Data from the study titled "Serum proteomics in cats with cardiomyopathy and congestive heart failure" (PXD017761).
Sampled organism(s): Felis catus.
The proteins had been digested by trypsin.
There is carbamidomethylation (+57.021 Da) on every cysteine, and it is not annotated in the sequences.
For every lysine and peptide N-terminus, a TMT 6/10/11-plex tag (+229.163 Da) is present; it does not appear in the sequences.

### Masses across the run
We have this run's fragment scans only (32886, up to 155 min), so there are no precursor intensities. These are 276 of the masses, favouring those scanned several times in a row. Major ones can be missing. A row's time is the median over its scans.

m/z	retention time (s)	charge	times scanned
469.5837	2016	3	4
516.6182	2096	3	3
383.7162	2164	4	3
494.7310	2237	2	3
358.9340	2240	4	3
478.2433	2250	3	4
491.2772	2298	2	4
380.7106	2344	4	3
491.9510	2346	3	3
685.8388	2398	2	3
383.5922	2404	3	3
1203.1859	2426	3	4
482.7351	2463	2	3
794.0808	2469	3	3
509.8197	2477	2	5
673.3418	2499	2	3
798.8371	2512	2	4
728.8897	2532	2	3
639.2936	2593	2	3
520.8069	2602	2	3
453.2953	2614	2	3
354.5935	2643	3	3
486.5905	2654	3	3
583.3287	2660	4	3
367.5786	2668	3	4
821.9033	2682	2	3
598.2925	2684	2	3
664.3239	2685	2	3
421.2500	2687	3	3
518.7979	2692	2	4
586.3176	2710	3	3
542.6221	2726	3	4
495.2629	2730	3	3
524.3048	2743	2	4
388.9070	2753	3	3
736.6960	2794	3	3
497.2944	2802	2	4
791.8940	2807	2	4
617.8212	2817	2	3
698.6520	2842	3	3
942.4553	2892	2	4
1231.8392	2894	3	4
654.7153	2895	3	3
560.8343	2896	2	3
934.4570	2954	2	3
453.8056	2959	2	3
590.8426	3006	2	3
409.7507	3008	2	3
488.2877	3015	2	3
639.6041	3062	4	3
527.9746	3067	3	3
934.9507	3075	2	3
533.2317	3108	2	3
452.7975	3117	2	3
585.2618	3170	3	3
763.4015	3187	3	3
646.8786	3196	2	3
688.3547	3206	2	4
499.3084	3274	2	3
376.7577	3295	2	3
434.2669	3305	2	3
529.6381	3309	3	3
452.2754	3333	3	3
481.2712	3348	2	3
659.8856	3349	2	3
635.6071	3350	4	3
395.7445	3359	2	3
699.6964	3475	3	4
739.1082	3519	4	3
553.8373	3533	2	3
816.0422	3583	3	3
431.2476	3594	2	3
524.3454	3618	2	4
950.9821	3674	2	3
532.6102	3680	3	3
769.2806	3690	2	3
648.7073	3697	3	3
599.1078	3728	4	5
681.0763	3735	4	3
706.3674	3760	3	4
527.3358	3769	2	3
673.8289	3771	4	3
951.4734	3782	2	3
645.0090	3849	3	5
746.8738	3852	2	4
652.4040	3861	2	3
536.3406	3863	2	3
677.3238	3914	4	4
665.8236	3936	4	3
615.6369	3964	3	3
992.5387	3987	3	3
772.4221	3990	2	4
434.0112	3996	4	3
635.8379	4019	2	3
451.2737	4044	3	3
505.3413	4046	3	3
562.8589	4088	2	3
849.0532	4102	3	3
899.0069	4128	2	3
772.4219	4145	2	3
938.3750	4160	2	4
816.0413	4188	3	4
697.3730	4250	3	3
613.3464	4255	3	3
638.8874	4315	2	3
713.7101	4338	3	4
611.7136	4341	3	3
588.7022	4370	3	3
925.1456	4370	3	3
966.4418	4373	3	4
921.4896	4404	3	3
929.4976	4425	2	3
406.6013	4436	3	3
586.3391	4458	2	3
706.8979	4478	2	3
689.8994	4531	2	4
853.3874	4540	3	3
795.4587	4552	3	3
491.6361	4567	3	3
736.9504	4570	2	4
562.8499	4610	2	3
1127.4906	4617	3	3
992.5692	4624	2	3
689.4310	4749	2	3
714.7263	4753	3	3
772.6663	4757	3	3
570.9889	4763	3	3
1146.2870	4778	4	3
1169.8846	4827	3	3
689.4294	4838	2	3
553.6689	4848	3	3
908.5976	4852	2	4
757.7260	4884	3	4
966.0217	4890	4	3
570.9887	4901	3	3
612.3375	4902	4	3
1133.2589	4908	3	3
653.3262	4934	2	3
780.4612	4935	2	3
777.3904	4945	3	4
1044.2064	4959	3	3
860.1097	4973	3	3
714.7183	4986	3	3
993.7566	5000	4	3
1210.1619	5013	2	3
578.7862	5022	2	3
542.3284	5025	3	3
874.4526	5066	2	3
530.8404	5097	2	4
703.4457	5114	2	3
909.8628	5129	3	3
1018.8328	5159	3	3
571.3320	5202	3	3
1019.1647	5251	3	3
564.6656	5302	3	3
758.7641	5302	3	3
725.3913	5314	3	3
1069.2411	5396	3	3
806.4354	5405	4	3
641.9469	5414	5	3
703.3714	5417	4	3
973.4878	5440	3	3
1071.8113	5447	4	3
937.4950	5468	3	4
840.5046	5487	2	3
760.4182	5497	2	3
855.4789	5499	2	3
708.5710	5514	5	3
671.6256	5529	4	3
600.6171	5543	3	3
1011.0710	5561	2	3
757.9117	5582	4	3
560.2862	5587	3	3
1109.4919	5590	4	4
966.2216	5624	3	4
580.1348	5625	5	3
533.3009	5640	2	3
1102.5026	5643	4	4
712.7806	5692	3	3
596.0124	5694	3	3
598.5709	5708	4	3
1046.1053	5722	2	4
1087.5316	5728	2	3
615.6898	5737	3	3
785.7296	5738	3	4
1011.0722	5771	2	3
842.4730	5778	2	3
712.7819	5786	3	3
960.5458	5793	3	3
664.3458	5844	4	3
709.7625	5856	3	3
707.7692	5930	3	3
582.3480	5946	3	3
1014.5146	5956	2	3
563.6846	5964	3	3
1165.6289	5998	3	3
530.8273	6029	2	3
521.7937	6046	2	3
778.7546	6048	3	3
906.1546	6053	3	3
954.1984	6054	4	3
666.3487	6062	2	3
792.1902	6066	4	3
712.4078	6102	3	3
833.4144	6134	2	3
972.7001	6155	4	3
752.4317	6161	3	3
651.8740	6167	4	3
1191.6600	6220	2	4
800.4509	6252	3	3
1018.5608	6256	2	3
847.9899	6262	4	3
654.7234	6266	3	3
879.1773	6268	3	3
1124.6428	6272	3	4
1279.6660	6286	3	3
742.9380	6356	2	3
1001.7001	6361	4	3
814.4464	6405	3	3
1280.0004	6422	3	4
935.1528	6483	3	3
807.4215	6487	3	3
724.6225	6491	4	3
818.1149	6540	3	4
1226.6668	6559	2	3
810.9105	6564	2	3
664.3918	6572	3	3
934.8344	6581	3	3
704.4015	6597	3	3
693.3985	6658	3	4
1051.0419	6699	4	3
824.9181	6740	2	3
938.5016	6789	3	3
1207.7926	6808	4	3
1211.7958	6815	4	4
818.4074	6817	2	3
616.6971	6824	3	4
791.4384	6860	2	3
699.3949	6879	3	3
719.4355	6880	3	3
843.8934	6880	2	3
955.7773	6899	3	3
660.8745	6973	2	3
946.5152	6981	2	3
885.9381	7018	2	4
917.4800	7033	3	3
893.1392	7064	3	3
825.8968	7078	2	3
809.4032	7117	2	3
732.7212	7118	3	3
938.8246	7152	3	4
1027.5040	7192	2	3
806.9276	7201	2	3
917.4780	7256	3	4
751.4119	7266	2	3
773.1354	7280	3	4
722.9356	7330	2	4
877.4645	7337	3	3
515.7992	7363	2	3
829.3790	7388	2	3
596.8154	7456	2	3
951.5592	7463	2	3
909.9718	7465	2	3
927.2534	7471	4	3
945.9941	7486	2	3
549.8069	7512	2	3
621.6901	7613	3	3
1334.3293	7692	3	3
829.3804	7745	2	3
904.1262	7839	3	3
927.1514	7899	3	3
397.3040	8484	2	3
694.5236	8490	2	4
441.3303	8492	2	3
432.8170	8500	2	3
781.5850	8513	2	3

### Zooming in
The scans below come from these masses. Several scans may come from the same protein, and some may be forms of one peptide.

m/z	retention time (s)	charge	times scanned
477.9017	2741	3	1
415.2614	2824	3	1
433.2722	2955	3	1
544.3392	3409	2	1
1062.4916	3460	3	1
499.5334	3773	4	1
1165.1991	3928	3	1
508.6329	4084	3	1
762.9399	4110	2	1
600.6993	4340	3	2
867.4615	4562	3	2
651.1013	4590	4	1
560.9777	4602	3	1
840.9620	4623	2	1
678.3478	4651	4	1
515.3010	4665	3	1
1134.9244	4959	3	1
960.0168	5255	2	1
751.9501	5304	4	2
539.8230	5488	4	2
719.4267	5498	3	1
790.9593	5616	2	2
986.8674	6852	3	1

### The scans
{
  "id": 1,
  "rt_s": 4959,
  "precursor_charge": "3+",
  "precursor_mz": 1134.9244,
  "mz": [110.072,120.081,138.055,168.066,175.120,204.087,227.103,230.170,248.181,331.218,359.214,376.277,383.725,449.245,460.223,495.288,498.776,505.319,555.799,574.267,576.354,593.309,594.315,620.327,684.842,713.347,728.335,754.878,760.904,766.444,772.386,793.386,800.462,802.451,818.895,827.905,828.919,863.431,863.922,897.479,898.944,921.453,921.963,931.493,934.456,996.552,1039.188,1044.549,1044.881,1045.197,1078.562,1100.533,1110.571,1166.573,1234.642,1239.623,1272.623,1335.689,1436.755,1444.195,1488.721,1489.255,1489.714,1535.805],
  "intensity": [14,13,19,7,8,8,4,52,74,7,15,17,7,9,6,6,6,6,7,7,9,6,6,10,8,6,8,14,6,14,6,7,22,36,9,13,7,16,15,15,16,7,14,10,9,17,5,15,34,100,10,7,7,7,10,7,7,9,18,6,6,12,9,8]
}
Peptide call: HQGTIMVNEEGTQAAAVTTVGFMPLSTQVR [0.90]
Ions assigned:
y1	175.120
y7	800.462
y8	931.493
y9	1078.562
y11	1234.642
y12	1335.689
y13	1436.755
y14	1535.805
b2	495.288
b5	766.444
b5^2	383.725
b6	897.479
b6^2	449.245
b7	996.552
b7^2	498.776
b8	1110.571
b8^2	555.799
b9	1239.623
b9^2	620.327
b10^2	684.842
b11^2	713.347
b13^2	827.905
b14^2	863.431
b15^2	898.944
b16^2	934.456
b12-H2O^2	754.878
b13-H2O^2	818.895
immonium H	110.072
immonium F	120.081
intact tag	230.170

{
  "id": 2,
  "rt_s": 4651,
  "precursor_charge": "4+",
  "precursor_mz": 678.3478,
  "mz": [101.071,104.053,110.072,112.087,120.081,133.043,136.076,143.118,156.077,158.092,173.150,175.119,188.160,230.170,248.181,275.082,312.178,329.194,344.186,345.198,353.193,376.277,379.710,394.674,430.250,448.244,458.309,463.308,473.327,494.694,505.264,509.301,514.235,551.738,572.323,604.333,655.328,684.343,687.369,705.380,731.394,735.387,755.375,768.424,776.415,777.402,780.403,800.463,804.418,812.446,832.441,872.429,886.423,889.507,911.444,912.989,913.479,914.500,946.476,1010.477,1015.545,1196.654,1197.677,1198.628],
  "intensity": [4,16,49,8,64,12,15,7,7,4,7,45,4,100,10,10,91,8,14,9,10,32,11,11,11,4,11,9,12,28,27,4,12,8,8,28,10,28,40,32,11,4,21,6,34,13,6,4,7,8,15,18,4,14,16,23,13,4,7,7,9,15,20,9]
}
Peptide call: SMGVTALFDKDSNMAGISDHR [0.99]
Ions assigned:
y1	175.119
y2	312.178
y4	514.235
y6	684.343
y7	755.375
y8	886.423
y12^2	780.403
y14^2	911.444
b2	448.244
b3	505.264
b4	604.333
b5	705.380
b6	776.415
b7	889.507
b11^2	812.446
b13^2	912.989
y1-NH3	158.092
b5-H2O	687.369
int FDKD	735.387
immonium M	104.053
immonium H	110.072
immonium R-NH3	112.087
immonium F	120.081
intact tag	230.170

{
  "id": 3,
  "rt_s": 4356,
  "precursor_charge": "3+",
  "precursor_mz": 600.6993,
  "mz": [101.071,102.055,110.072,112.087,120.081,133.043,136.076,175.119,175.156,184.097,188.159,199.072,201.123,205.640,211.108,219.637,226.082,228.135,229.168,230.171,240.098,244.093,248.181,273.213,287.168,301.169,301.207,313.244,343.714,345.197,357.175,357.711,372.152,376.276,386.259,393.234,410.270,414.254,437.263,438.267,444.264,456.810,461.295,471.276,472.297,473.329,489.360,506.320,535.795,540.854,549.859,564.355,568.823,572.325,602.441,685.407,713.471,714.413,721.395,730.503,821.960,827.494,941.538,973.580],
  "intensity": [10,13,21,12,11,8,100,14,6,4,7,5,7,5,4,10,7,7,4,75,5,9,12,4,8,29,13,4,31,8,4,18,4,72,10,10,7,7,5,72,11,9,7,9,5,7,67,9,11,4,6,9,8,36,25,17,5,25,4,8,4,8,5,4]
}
Peptide call: AHYILNEQILK [0.99]
Ions assigned:
y1	376.276
y2	489.360
y3	602.441
y4	730.503
y6	973.580
b1	301.207
b2	438.267
b2^2	219.637
b3^2	301.169
b4	714.413
b4^2	357.711
b5	827.494
b5^2	414.254
b6	941.538
b6^2	471.276
b7^2	535.795
y4-NH3	713.471
a1	273.213
a2	410.270
int NE-H2O	226.082
int LN	228.135
int NE	244.093
int LNE	357.175
int NEQ	372.152
immonium Q	101.071
immonium E	102.055
immonium H	110.072
immonium Y	136.076
intact tag	230.171

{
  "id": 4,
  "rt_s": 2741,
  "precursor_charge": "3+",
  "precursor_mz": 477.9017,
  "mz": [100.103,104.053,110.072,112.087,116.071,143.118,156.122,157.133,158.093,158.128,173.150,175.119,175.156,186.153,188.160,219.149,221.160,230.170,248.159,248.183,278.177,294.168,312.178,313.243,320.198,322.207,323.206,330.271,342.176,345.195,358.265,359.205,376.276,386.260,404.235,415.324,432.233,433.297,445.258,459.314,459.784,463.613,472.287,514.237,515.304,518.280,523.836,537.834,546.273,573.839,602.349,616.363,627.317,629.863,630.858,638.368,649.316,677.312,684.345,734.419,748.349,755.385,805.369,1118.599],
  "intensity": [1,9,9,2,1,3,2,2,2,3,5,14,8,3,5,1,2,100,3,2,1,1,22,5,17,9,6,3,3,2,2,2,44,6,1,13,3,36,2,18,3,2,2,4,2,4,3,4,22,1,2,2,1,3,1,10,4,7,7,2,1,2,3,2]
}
Compared with scan 2, the neutral mass is about 1278.68 Da lighter. The peaks in common include that scan's y1, y2, y4, y6 and y7.
Peptide call: DSNMAGISDHR [0.99]
Ions assigned:
y1	175.119
y2	312.178
y4	514.237
y5	627.317
y6	684.345
y7	755.385
b1	345.195
b2	432.233
b3	546.273
b4	677.312
b5	748.349
b6	805.369
y1-NH3	158.093
y2-H2O	294.168
a2	404.235
a3	518.280
a4	649.316
immonium M	104.053
immonium H	110.072
immonium R-NH3	112.087
intact tag	230.170

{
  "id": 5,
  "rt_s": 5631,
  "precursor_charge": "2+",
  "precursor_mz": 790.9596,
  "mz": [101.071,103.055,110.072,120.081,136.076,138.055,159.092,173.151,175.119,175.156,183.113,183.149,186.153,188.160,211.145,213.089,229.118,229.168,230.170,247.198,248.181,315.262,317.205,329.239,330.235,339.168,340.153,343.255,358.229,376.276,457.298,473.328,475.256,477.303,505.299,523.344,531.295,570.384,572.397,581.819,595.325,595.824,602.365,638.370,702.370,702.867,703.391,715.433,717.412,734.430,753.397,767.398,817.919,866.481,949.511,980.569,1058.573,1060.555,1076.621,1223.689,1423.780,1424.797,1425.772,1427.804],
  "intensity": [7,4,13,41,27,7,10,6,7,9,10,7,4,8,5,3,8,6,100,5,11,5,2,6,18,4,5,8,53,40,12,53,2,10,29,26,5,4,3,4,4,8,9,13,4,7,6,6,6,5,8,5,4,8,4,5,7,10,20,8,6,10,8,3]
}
Peptide call: QFPILDDFK [0.99]
Ions assigned:
y1	376.276
y2	523.344
y3	638.370
y4	753.397
y5	866.481
y7	1076.621
y8	1223.689
b1	358.229
b2	505.299
b4	715.433
b7	1058.573
a1	330.235
a2	477.303
immonium Q	101.071
immonium F	120.081
intact tag	230.170

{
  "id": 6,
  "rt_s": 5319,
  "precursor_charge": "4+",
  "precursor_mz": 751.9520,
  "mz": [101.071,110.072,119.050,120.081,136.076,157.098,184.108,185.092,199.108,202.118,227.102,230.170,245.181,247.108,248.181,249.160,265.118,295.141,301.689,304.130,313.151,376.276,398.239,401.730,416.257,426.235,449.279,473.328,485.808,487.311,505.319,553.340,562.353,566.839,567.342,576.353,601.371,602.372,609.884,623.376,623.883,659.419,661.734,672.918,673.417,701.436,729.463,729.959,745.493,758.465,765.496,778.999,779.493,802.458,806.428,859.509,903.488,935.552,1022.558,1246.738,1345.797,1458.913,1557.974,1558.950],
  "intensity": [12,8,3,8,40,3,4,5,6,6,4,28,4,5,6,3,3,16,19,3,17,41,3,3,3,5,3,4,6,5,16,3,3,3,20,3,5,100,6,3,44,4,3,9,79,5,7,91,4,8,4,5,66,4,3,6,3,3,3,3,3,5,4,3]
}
Peptide call: ASKPQYLVLVPSQLYTGVPEK [0.99]
Ions assigned:
y1	376.276
y2	505.319
y3	602.372
y3^2	301.689
y4	701.436
y5	758.465
y6	859.509
b3	745.493
b5^2	485.808
b6^2	567.342
b7^2	623.883
b8^2	673.417
b9	1458.913
b9^2	729.959
b10	1557.974
b10^2	779.493
y2-H2O	487.311
int GV	157.098
int PS	185.092
int PE-CO	199.108
int PE	227.102
int YT-H2O	247.108
int YT	265.118
int PSQ-H2O	295.141
int PSQ	313.151
int PSQL	426.235
immonium Q	101.071
immonium Y	136.076
intact tag	230.170

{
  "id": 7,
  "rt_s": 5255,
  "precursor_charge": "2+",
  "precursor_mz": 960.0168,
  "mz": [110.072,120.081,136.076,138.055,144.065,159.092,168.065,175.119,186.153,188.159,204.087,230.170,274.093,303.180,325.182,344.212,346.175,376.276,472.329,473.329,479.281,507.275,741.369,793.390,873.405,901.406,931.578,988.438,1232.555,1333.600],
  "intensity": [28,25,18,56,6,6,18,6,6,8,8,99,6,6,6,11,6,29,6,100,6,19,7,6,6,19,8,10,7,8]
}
Peptide call: NYFSCSPFTIPK [0.99]
Ions assigned:
y1	376.276
y2	473.329
y6	931.578
b1	344.212
b2	507.275
b4	741.369
b5	901.406
b6	988.438
b8	1232.555
b9	1333.600
a2	479.281
a5	873.405
int PFT	346.175
immonium F	120.081
immonium Y	136.076
intact tag	230.170

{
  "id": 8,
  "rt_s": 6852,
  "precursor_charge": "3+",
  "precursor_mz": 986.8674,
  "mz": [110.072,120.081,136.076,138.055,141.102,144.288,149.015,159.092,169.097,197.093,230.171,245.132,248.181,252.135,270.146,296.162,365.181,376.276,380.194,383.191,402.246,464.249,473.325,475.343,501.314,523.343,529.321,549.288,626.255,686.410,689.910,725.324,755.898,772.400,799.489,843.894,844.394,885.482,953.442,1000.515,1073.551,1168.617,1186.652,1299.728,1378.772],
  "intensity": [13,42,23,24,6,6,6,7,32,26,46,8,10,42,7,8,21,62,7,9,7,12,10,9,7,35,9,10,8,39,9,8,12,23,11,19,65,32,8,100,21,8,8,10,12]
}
Peptide call: DALENIDPATQIM[+15.9949]ILNCIYFK via the M+2 peak [0.90]
Ions assigned:
y1	376.276
y2	523.343
y3	686.410
y4	799.489
y6	1073.551
y7	1186.652
y8	1299.728
b3	529.321
b5	772.400
b6	885.482
b7	1000.515
b9	1168.617
a3	501.314
int PA-CO	141.102
int PA	169.097
int PAT-H2O	252.135
int PAT	270.146
immonium F	120.081
immonium Y	136.076
intact tag	230.171

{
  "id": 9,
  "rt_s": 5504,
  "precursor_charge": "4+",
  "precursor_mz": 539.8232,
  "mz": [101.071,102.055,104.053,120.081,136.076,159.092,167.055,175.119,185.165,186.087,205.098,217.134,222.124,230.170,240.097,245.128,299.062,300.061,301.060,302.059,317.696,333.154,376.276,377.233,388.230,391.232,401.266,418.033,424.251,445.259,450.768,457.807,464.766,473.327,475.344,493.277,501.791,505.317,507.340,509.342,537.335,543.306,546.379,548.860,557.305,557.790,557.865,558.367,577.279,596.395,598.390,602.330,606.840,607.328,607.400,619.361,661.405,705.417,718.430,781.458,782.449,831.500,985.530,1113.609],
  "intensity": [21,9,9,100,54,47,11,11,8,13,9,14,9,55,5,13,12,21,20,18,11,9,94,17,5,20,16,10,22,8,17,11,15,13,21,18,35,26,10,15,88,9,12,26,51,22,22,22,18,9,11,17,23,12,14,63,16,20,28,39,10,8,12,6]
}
Peptide call: HGLPFFGQVLLVNEK [0.99]
Ions assigned:
y1	376.276
y2	505.317
y3	619.361
y4	718.430
b2	424.251
b3	537.335
b4^2	317.696
b5	781.458
b5^2	391.232
b6^2	464.766
b7^2	493.277
b8	1113.609
b8^2	557.305
b9^2	606.840
y3-NH3	602.330
a3	509.342
int GQ	186.087
int FG	205.098
int PF-CO	217.134
int PF	245.128
int FGQ	333.154
int PFFGQ	577.279
immonium Q	101.071
immonium E	102.055
immonium F	120.081
intact tag	230.170

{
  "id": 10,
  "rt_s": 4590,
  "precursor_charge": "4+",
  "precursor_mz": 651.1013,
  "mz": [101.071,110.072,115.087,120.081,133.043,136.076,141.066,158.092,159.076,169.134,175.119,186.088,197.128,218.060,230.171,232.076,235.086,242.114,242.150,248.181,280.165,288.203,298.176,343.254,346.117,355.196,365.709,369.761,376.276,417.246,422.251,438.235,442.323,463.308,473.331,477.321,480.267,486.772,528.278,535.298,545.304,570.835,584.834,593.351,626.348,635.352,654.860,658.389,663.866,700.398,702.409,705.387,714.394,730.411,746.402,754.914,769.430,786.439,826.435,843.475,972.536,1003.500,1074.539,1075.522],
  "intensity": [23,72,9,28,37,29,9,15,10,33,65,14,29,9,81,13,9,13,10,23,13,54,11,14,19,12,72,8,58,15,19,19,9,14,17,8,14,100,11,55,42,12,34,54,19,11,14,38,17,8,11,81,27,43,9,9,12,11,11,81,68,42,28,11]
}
Peptide call: SYLHLEPVTGTVACGQIQEIR via the M+1 peak [0.99]
Ions assigned:
y1	175.119
y2	288.203
y3	417.246
y4	545.304
y5	658.389
y7	843.475
y8	1003.500
y9	1074.539
b2	480.267
b3	593.351
b4	730.411
b4^2	365.709
b5^2	422.251
b6	972.536
b6^2	486.772
b7^2	535.298
b8^2	584.834
b9^2	635.352
b10^2	663.866
b11^2	714.394
y1-NH3	158.092
y4-NH3	528.278
y7-NH3	826.435
b9-H2O^2	626.348
b10-H2O^2	654.860
b11-H2O^2	705.387
b12-H2O^2	754.914
int TG-H2O	141.066
int TG	159.076
int PV-CO	169.134
int GQ	186.088
int PV	197.128
int CG	218.060
int AC	232.076
int QI	242.150
int PVT-H2O	280.165
int PVT	298.176
int CGQ	346.117
int PVTG	355.196
immonium Q	101.071
immonium H	110.072
immonium C(cam)	133.043
immonium Y	136.076
intact tag	230.171

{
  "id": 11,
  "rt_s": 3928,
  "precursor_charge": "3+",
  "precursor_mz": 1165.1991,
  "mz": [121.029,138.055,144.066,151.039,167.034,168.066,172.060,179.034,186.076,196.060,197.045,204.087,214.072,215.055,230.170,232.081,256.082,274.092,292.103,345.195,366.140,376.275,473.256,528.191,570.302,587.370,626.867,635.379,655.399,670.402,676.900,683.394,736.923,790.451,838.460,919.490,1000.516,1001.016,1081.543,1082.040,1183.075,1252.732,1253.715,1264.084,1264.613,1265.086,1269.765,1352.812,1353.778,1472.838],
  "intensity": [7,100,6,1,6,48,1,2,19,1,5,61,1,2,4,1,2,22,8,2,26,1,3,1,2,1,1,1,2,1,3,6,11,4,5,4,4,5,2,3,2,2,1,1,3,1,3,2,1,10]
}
Peptide call: DQPIPNK carrying about 2223 Da of N-glycan of unsettled composition, taking the precursor as the M+1 isotope peak [0.90]
Ions assigned:
y1	376.275
y3	587.370
b1	345.195
b2	473.256
b3	570.302
b4	683.394
a4	655.399
oxonium HexNAc fragment	138.055
oxonium HexNAc fragment	144.066
oxonium HexNAc-2H2O	168.066
oxonium HexNAc-H2O	186.076
oxonium HexNAc	204.087
oxonium HexHexNAc	366.140
oxonium Hex2HexNAc	528.191
Y0^2	635.379
Y1^2	736.923
Y2^2	838.460
Y3^2	919.490
Y4^2	1000.516
Y5^2	1081.543
Y0	1269.765
Y1	1472.838
intact tag	230.170
Y4^2 13C	1001.016
Y5^2 13C	1082.040

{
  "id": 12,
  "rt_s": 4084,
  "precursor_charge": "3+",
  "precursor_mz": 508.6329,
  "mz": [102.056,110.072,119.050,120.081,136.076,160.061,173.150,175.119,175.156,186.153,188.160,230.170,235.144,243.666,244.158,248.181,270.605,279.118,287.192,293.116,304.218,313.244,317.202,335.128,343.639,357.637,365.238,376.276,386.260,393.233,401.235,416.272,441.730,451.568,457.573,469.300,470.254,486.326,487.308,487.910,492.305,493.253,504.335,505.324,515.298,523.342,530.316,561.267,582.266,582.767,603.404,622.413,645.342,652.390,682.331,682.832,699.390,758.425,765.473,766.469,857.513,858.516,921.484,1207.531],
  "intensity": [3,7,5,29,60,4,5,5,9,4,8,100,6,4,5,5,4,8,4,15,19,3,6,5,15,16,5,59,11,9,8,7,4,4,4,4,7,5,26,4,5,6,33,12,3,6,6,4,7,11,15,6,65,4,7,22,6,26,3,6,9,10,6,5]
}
Peptide call: SVNDLYVQK [0.99]
Ions assigned:
y1	376.276
y2	504.335
y3	603.404
y4	766.469
b1	317.202
b2	416.272
b3	530.316
b4	645.342
b5	758.425
b6	921.484
y2-H2O	486.326
y2-NH3	487.308
y2-NH3^2	244.158
immonium Y	136.076
intact tag	230.170

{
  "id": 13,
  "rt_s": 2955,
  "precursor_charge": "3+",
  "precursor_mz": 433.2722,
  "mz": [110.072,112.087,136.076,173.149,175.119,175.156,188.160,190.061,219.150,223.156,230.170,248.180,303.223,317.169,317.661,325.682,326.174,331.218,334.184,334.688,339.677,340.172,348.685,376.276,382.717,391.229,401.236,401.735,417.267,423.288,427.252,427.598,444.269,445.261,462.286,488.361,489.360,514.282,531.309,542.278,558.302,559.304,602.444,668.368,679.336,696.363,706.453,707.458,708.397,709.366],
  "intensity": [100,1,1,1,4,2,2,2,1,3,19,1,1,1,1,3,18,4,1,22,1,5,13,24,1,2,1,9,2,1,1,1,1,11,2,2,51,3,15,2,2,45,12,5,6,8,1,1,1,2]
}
Peptide call: TNNHILK [0.99]
Ions assigned:
y1	376.276
y2	489.360
y3	602.444
b1	331.218
b2	445.261
b3	559.304
b4	696.363
b4^2	348.685
b2-H2O	427.252
b3-NH3	542.278
b4-NH3	679.336
b4-H2O^2	339.677
b4-NH3^2	340.172
a1	303.223
a2	417.267
a3	531.309
a4	668.368
precursor-NH3^3	427.598
immonium H	110.072
intact tag	230.170

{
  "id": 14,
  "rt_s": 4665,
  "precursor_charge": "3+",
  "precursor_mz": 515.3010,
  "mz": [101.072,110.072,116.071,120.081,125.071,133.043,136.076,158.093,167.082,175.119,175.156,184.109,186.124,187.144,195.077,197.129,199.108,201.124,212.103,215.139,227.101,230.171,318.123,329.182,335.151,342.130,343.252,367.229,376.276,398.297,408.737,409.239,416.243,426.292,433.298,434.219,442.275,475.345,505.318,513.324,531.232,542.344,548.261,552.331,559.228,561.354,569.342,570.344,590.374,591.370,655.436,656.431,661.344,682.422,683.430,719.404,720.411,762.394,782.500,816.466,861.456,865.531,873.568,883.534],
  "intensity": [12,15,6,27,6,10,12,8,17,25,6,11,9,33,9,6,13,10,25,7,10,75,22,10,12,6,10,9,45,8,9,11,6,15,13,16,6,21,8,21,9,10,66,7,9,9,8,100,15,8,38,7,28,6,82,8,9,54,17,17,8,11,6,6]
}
Peptide call: PVSGLVTINVCR [0.99]
Ions assigned:
y1	175.119
y2	335.151
y3	434.219
y4	548.261
y5	661.344
y6	762.394
y7	861.456
b2	426.292
b3	513.324
b4	570.344
b5	683.430
b6	782.500
y1-NH3	158.093
y2-NH3	318.123
y4-NH3	531.232
b4-H2O	552.331
b7-H2O	865.531
a2	398.297
a5	655.436
int TI-CO	187.144
int TI-H2O	197.129
int VT	201.124
int TI	215.139
int TIN	329.182
immonium C(cam)	133.043
intact tag	230.171

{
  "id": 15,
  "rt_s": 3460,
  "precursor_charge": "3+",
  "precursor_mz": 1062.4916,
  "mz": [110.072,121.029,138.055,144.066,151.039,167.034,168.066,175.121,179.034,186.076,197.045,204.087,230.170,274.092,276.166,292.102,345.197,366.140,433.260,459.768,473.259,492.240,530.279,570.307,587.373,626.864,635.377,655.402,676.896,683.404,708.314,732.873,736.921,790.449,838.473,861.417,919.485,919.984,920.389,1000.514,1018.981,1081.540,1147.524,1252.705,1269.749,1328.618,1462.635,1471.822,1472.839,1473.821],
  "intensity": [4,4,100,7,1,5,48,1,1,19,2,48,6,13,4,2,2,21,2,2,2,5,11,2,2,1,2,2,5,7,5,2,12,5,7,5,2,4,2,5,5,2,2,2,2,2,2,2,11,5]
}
Peptide call: DQPIPN[+1913.6770]K via the M+2 peak [0.90]
Ions assigned:
y3	587.373
b1	345.197
b2	473.259
b3	570.307
b4	683.404
a4	655.402
oxonium HexNAc fragment	138.055
oxonium HexNAc fragment	144.066
oxonium HexNAc-2H2O	168.066
oxonium HexNAc-H2O	186.076
oxonium HexNAc	204.087
oxonium NeuAc-H2O	274.092
oxonium NeuAc	292.102
oxonium HexHexNAc	366.140
Y0^2	635.377
Y1^2	736.921
Y2^2	838.473
Y3^2	919.485
Y4^2	1000.514
Y5^2	1081.540
Y0	1269.749
Y1	1472.839
intact tag	230.170
Y3^2 13C	919.984

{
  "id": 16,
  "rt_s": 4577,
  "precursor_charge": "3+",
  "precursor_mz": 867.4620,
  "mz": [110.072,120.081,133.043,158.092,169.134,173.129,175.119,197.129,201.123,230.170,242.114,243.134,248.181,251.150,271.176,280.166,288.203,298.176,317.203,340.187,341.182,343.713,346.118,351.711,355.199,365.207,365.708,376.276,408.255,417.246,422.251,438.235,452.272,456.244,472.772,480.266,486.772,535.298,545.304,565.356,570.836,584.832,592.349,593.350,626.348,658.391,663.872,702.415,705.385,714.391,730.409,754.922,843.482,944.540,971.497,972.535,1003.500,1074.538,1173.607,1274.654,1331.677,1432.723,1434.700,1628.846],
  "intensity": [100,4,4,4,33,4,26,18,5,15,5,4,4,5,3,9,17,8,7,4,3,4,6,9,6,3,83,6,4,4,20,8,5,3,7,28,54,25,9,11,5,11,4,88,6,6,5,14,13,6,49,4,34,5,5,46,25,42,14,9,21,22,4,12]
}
Peptide call: SYLHLEPVTGTVACGQIQEIR [0.99]
Ions assigned:
y1	175.119
y2	288.203
y3	417.246
y4	545.304
y5	658.391
y8	1003.500
y9	1074.538
y10	1173.607
y11	1274.654
y12	1331.677
y13	1432.723
y15	1628.846
b1	317.203
b2	480.266
b3	593.350
b4	730.409
b4^2	365.708
b5^2	422.251
b6	972.535
b6^2	486.772
b7^2	535.298
b8^2	584.832
b10^2	663.872
b11^2	714.391
y1-NH3	158.092
y2-NH3	271.176
b9-H2O^2	626.348
b11-H2O^2	705.385
b12-H2O^2	754.922
a2	452.272
a3	565.356
a4	702.415
a6	944.540
int PV-CO	169.134
int VT-CO	173.129
int PV	197.129
int VT	201.123
int LE	243.134
int LH	251.150
int PVT-H2O	280.166
int PVT	298.176
int LEP	340.187
int CGQ	346.118
int PVTG	355.199
int PVTGT	456.244
immonium H	110.072
immonium C(cam)	133.043
intact tag	230.170

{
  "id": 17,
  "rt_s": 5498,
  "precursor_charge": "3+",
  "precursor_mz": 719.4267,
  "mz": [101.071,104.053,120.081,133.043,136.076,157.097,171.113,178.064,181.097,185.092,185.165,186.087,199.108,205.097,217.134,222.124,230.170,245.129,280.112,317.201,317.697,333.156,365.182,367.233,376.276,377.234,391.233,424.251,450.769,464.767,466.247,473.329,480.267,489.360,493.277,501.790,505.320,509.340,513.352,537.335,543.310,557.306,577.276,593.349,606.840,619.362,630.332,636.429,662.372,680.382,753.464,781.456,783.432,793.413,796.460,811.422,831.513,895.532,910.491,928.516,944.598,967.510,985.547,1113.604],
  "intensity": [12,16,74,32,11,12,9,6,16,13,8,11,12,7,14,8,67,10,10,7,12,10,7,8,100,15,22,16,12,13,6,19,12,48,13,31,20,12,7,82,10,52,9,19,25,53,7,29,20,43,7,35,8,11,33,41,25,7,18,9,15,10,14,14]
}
Same neutral mass as scan 9, at another charge and at about the same time. Shared peaks include scan 9's b6^2, b7^2, b8, b8^2, b9^2, y1, y2 and y3.
Peptide call: HGLPFFGQVLLVNEK [0.99]
Ions assigned:
y1	376.276
y2	505.320
y3	619.362
y5	831.513
y6	944.598
y14^2	895.532
b1	367.233
b2	424.251
b3	537.335
b4^2	317.697
b5	781.456
b5^2	391.233
b6	928.516
b6^2	464.767
b7	985.547
b7^2	493.277
b8	1113.604
b8^2	557.306
b9^2	606.840
a3	509.340
a5	753.464
int GL	171.113
int GQ	186.087
int FG	205.097
int PF-CO	217.134
int PF	245.129
int FGQ	333.156
int PFFGQ	577.276
immonium Q	101.071
immonium F	120.081
intact tag	230.170

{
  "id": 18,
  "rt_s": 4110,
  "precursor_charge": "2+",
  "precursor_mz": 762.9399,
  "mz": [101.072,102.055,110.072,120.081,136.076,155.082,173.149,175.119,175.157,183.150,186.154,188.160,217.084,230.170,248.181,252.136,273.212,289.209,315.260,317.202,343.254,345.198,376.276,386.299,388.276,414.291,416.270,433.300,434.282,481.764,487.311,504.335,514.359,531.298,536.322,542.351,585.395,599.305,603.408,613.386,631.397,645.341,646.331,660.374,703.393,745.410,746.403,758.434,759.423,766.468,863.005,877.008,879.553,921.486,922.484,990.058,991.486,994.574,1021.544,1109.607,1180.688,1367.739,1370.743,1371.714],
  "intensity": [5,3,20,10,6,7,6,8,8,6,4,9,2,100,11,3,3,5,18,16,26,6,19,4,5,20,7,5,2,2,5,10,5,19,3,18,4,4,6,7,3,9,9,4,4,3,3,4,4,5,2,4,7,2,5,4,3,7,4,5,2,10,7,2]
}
Compared with scan 12, the neutral mass is about 0.99 Da heavier. Shared peaks include scan 12's b1, b2, y1, y2, y3 and y4. Moved by the same mass: that scan's b3 to 531.298, b4 to 646.331, b5 to 759.423, b6 to 922.484.
Peptide call: SVN[+0.9840]DLYVQK [0.99]
Ions assigned:
y1	376.276
y2	504.335
y3	603.408
y4	766.468
y5	879.553
y6	994.574
y7	1109.607
b1	317.202
b2	416.270
b3	531.298
b4	646.331
b5	759.423
b6	922.484
b7	1021.544
y2-NH3	487.311
y3-H2O	585.395
a1	289.209
a2	388.276
immonium Q	101.072
immonium Y	136.076
intact tag	230.170

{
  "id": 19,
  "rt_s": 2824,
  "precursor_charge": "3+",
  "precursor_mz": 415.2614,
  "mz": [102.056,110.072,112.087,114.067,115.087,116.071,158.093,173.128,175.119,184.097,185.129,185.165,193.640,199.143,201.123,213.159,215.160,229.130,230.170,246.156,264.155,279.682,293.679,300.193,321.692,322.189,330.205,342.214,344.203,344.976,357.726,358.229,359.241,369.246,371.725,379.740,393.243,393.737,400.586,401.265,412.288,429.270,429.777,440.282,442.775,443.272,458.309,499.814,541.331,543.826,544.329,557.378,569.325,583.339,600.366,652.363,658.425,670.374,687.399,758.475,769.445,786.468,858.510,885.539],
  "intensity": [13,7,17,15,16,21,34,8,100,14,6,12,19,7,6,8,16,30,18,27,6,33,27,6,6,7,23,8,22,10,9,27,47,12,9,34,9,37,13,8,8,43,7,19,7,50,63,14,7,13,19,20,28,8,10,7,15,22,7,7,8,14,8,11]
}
Peptide call: RAETVVIAR [0.99]
Ions assigned:
y1	175.119
y2	246.156
y3	359.241
y4	458.309
y5	557.378
y6	658.425
y8	858.510
b1^2	193.640
b3^2	293.679
b4	687.399
b4^2	344.203
b5	786.468
b5^2	393.737
b6	885.539
b6^2	443.272
b7^2	499.814
y1-NH3	158.093
y2-NH3	229.130
y3-NH3	342.214
b2-NH3	440.282
b3-NH3	569.325
b4-NH3	670.374
b5-NH3	769.445
a5	758.475
int TV-CO	173.128
int IA	185.129
int VI-CO	185.165
int VV	199.143
int TV	201.123
int VI	213.159
int TVV	300.193
immonium E	102.056
immonium R-NH3	112.087
intact tag	230.170

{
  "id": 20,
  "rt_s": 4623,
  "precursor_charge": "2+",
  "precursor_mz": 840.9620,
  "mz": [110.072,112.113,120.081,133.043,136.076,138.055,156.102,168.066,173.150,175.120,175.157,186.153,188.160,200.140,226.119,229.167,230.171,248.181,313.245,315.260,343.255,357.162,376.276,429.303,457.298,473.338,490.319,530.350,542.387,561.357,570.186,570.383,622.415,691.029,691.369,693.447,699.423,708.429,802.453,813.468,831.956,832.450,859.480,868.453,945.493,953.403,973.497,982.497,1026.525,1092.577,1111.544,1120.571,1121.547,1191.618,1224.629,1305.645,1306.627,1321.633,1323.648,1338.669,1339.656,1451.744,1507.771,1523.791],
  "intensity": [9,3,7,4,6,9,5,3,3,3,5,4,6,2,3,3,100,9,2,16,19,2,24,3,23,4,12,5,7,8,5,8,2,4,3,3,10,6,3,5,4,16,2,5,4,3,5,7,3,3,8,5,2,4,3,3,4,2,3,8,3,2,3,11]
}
Peptide call: INIENCFANK [0.99]
Ions assigned:
y1	376.276
y2	490.319
y3	561.357
y4	708.429
y5	868.453
y6	982.497
y7	1111.544
y8	1224.629
y9	1338.669
b1	343.255
b2	457.298
b3	570.383
b4	699.423
b5	813.468
b6	973.497
b7	1120.571
b8	1191.618
b9	1305.645
y9-NH3	1321.633
a1	315.260
a2	429.303
a3	542.387
a7	1092.577
precursor-H2O^2	831.956
precursor-NH3^2	832.450
immonium F	120.081
immonium C(cam)	133.043
intact tag	230.171

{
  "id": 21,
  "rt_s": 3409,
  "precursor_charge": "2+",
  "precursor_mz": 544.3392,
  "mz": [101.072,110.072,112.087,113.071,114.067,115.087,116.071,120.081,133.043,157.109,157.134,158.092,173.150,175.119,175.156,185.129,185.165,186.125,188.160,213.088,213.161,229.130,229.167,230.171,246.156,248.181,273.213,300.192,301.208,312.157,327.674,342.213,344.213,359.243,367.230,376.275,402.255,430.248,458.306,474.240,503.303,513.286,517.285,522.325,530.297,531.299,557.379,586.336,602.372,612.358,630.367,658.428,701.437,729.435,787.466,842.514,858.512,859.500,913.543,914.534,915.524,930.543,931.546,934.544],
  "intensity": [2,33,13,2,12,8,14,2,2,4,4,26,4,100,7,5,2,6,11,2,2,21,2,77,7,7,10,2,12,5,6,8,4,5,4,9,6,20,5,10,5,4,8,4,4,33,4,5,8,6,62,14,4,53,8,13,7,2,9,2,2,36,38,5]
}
Compared with scan 19, this peptide measures about 156.10 Da lighter. The peaks in common include that scan's y1, y2, y3, y4, y5 and y6. Shifted by that mass: scan 19's b4 to 531.299 (b3 here), b5 to 630.367 (b4 here), b6 to 729.435 (b5 here).
Peptide call: AETVVIAR [0.99]
Ions assigned:
y1	175.119
y2	246.156
y3	359.243
y4	458.306
y5	557.379
y6	658.428
y7	787.466
b1	301.208
b2	430.248
b3	531.299
b4	630.367
b5	729.435
b6	842.514
b7	913.543
y1-H2O	157.109
y1-NH3	158.092
y2-NH3	229.130
y3-NH3	342.213
b3-H2O	513.286
b4-H2O	612.358
a1	273.213
a2	402.255
a3	503.303
a4	602.372
a5	701.437
int IA-CO	157.134
int IA	185.129
int VI-CO	185.165
int VI	213.161
int TVV	300.192
immonium R-NH3	112.087
intact tag	230.171

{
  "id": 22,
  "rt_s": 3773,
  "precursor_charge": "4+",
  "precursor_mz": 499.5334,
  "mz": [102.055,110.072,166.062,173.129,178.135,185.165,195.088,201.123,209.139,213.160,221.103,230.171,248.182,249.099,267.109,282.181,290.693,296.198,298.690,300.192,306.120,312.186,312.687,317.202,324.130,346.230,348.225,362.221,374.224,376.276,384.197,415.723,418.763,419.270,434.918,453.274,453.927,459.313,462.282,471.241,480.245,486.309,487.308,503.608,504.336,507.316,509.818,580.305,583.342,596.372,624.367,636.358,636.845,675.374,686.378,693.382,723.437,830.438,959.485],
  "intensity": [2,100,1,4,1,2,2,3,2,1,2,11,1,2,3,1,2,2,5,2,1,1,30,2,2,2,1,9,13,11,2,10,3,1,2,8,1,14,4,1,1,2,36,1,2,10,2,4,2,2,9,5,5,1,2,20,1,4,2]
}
Peptide call: SGIHVLSIEHGEMK [0.99]
Ions assigned:
y1	376.276
y2	507.316
y3	636.358
y4	693.382
y5	830.438
y5^2	415.723
y6	959.485
y6^2	480.245
y8^2	580.305
y9^2	636.845
y10^2	686.378
y11^3	503.608
b1	317.202
b2	374.224
b3	487.308
b4	624.367
b4^2	312.687
b5	723.437
b5^2	362.221
b6^2	418.763
b7^2	462.282
b9^2	583.342
b10^3	434.918
b11^3	453.927
y4-H2O	675.374
y6-H2O^2	471.241
b7-H2O^2	453.274
b8-H2O^2	509.818
a2	346.230
a3	459.313
a4	596.372
int LS-CO	173.129
int VL-CO	185.165
int HG	195.088
int LS	201.123
int VL	213.160
int EH-H2O	249.099
int EH	267.109
int VLS-H2O	282.181
int VLS	300.192
int EHG-H2O	306.120
int EHG	324.130
immonium E	102.055
immonium H	110.072
intact tag	230.171

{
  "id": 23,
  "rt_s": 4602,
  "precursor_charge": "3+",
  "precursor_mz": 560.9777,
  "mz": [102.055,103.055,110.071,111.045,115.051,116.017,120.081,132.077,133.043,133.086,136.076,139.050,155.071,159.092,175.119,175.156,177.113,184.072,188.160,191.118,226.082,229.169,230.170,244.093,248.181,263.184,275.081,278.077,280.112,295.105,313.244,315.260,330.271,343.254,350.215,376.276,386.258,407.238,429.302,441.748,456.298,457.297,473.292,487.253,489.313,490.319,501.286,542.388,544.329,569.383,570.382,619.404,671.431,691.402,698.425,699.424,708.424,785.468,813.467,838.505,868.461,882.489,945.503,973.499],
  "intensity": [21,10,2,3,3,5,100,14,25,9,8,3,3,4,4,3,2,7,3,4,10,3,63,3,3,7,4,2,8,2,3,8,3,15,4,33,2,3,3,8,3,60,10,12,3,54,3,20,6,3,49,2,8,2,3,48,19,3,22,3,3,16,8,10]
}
Same neutral mass as scan 20, at another charge and at about the same time. Recurring here: scan 20's b3, b4, b5, b6, y1, y2, y4 and y5.
Peptide call: INIENCFANK [0.99]
Ions assigned:
y1	376.276
y2	490.319
y4	708.424
y5	868.461
b1	343.254
b2	457.297
b3	570.382
b4	699.424
b5	813.467
b6	973.499
y2-NH3	473.292
y3-NH3	544.329
y4-NH3	691.402
a1	315.260
a2	429.302
a3	542.388
a4	671.431
a5	785.468
a6	945.503
int EN-H2O	226.082
int EN	244.093
int NC	275.081
immonium E	102.055
immonium F	120.081
immonium C(cam)	133.043
intact tag	230.170

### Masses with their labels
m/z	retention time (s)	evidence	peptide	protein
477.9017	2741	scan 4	DSNMAGISDHR	SERPIND1
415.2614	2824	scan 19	RAETVVIAR	PZP
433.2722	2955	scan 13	TNNHILK	SERPIND1
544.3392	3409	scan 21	AETVVIAR	PZP
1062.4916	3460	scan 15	DQPIPN[+1913.6770]K via the M+2 peak	PZP
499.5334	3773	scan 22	SGIHVLSIEHGEMK	PZP
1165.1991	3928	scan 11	DQPIPNK, glycosylated (about 2223 Da of glycan, composition uncertain), taking the precursor as the M+1 isotope peak	PZP
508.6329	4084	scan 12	SVNDLYVQK	SERPIND1
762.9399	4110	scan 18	SVN[+0.9840]DLYVQK	SERPIND1
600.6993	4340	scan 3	AHYILNEQILK	PZP
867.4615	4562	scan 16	SYLHLEPVTGTVACGQIQEIR	PZP
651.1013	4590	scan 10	SYLHLEPVTGTVACGQIQEIR via the M+1 peak	PZP
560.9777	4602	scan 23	INIENCFANK	PZP
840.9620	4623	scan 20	INIENCFANK	PZP
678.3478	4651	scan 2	SMGVTALFDKDSNMAGISDHR	SERPIND1
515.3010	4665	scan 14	PVSGLVTINVCR	PZP
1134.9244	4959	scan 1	HQGTIMVNEEGTQAAAVTTVGFMPLSTQVR	SERPIND1
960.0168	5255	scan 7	NYFSCSPFTIPK	PZP
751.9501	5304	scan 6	ASKPQYLVLVPSQLYTGVPEK	PZP
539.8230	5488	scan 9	HGLPFFGQVLLVNEK	PZP
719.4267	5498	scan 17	HGLPFFGQVLLVNEK	PZP
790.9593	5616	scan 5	QFPILDDFK	SERPIND1
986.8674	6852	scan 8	DALENIDPATQIM[+15.9949]ILNCIYFK via the M+2 peak	SERPIND1

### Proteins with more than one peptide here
- Scans 1, 2, 4, 5, 8, 12, 13 and 18: 7 peptides of Serpin domain-containing protein (SERPIND1, A0ABI8AET7). These scans cover residues 217-234, 259-265, 273-293, 408-428 and 436-465 of its 496 residues.
- Scans 3, 6, 7, 9, 10, 11, 14, 15, 16, 17, 19, 20, 21, 22 and 23: 11 peptides of Pregnancy zone protein-like (PZP, A0ABI7YCX2). These scans cover residues 25-45, 81-92, 121-129, 256-267, 359-380, 455-486, 506-519 and 556-565 of its 1485 residues.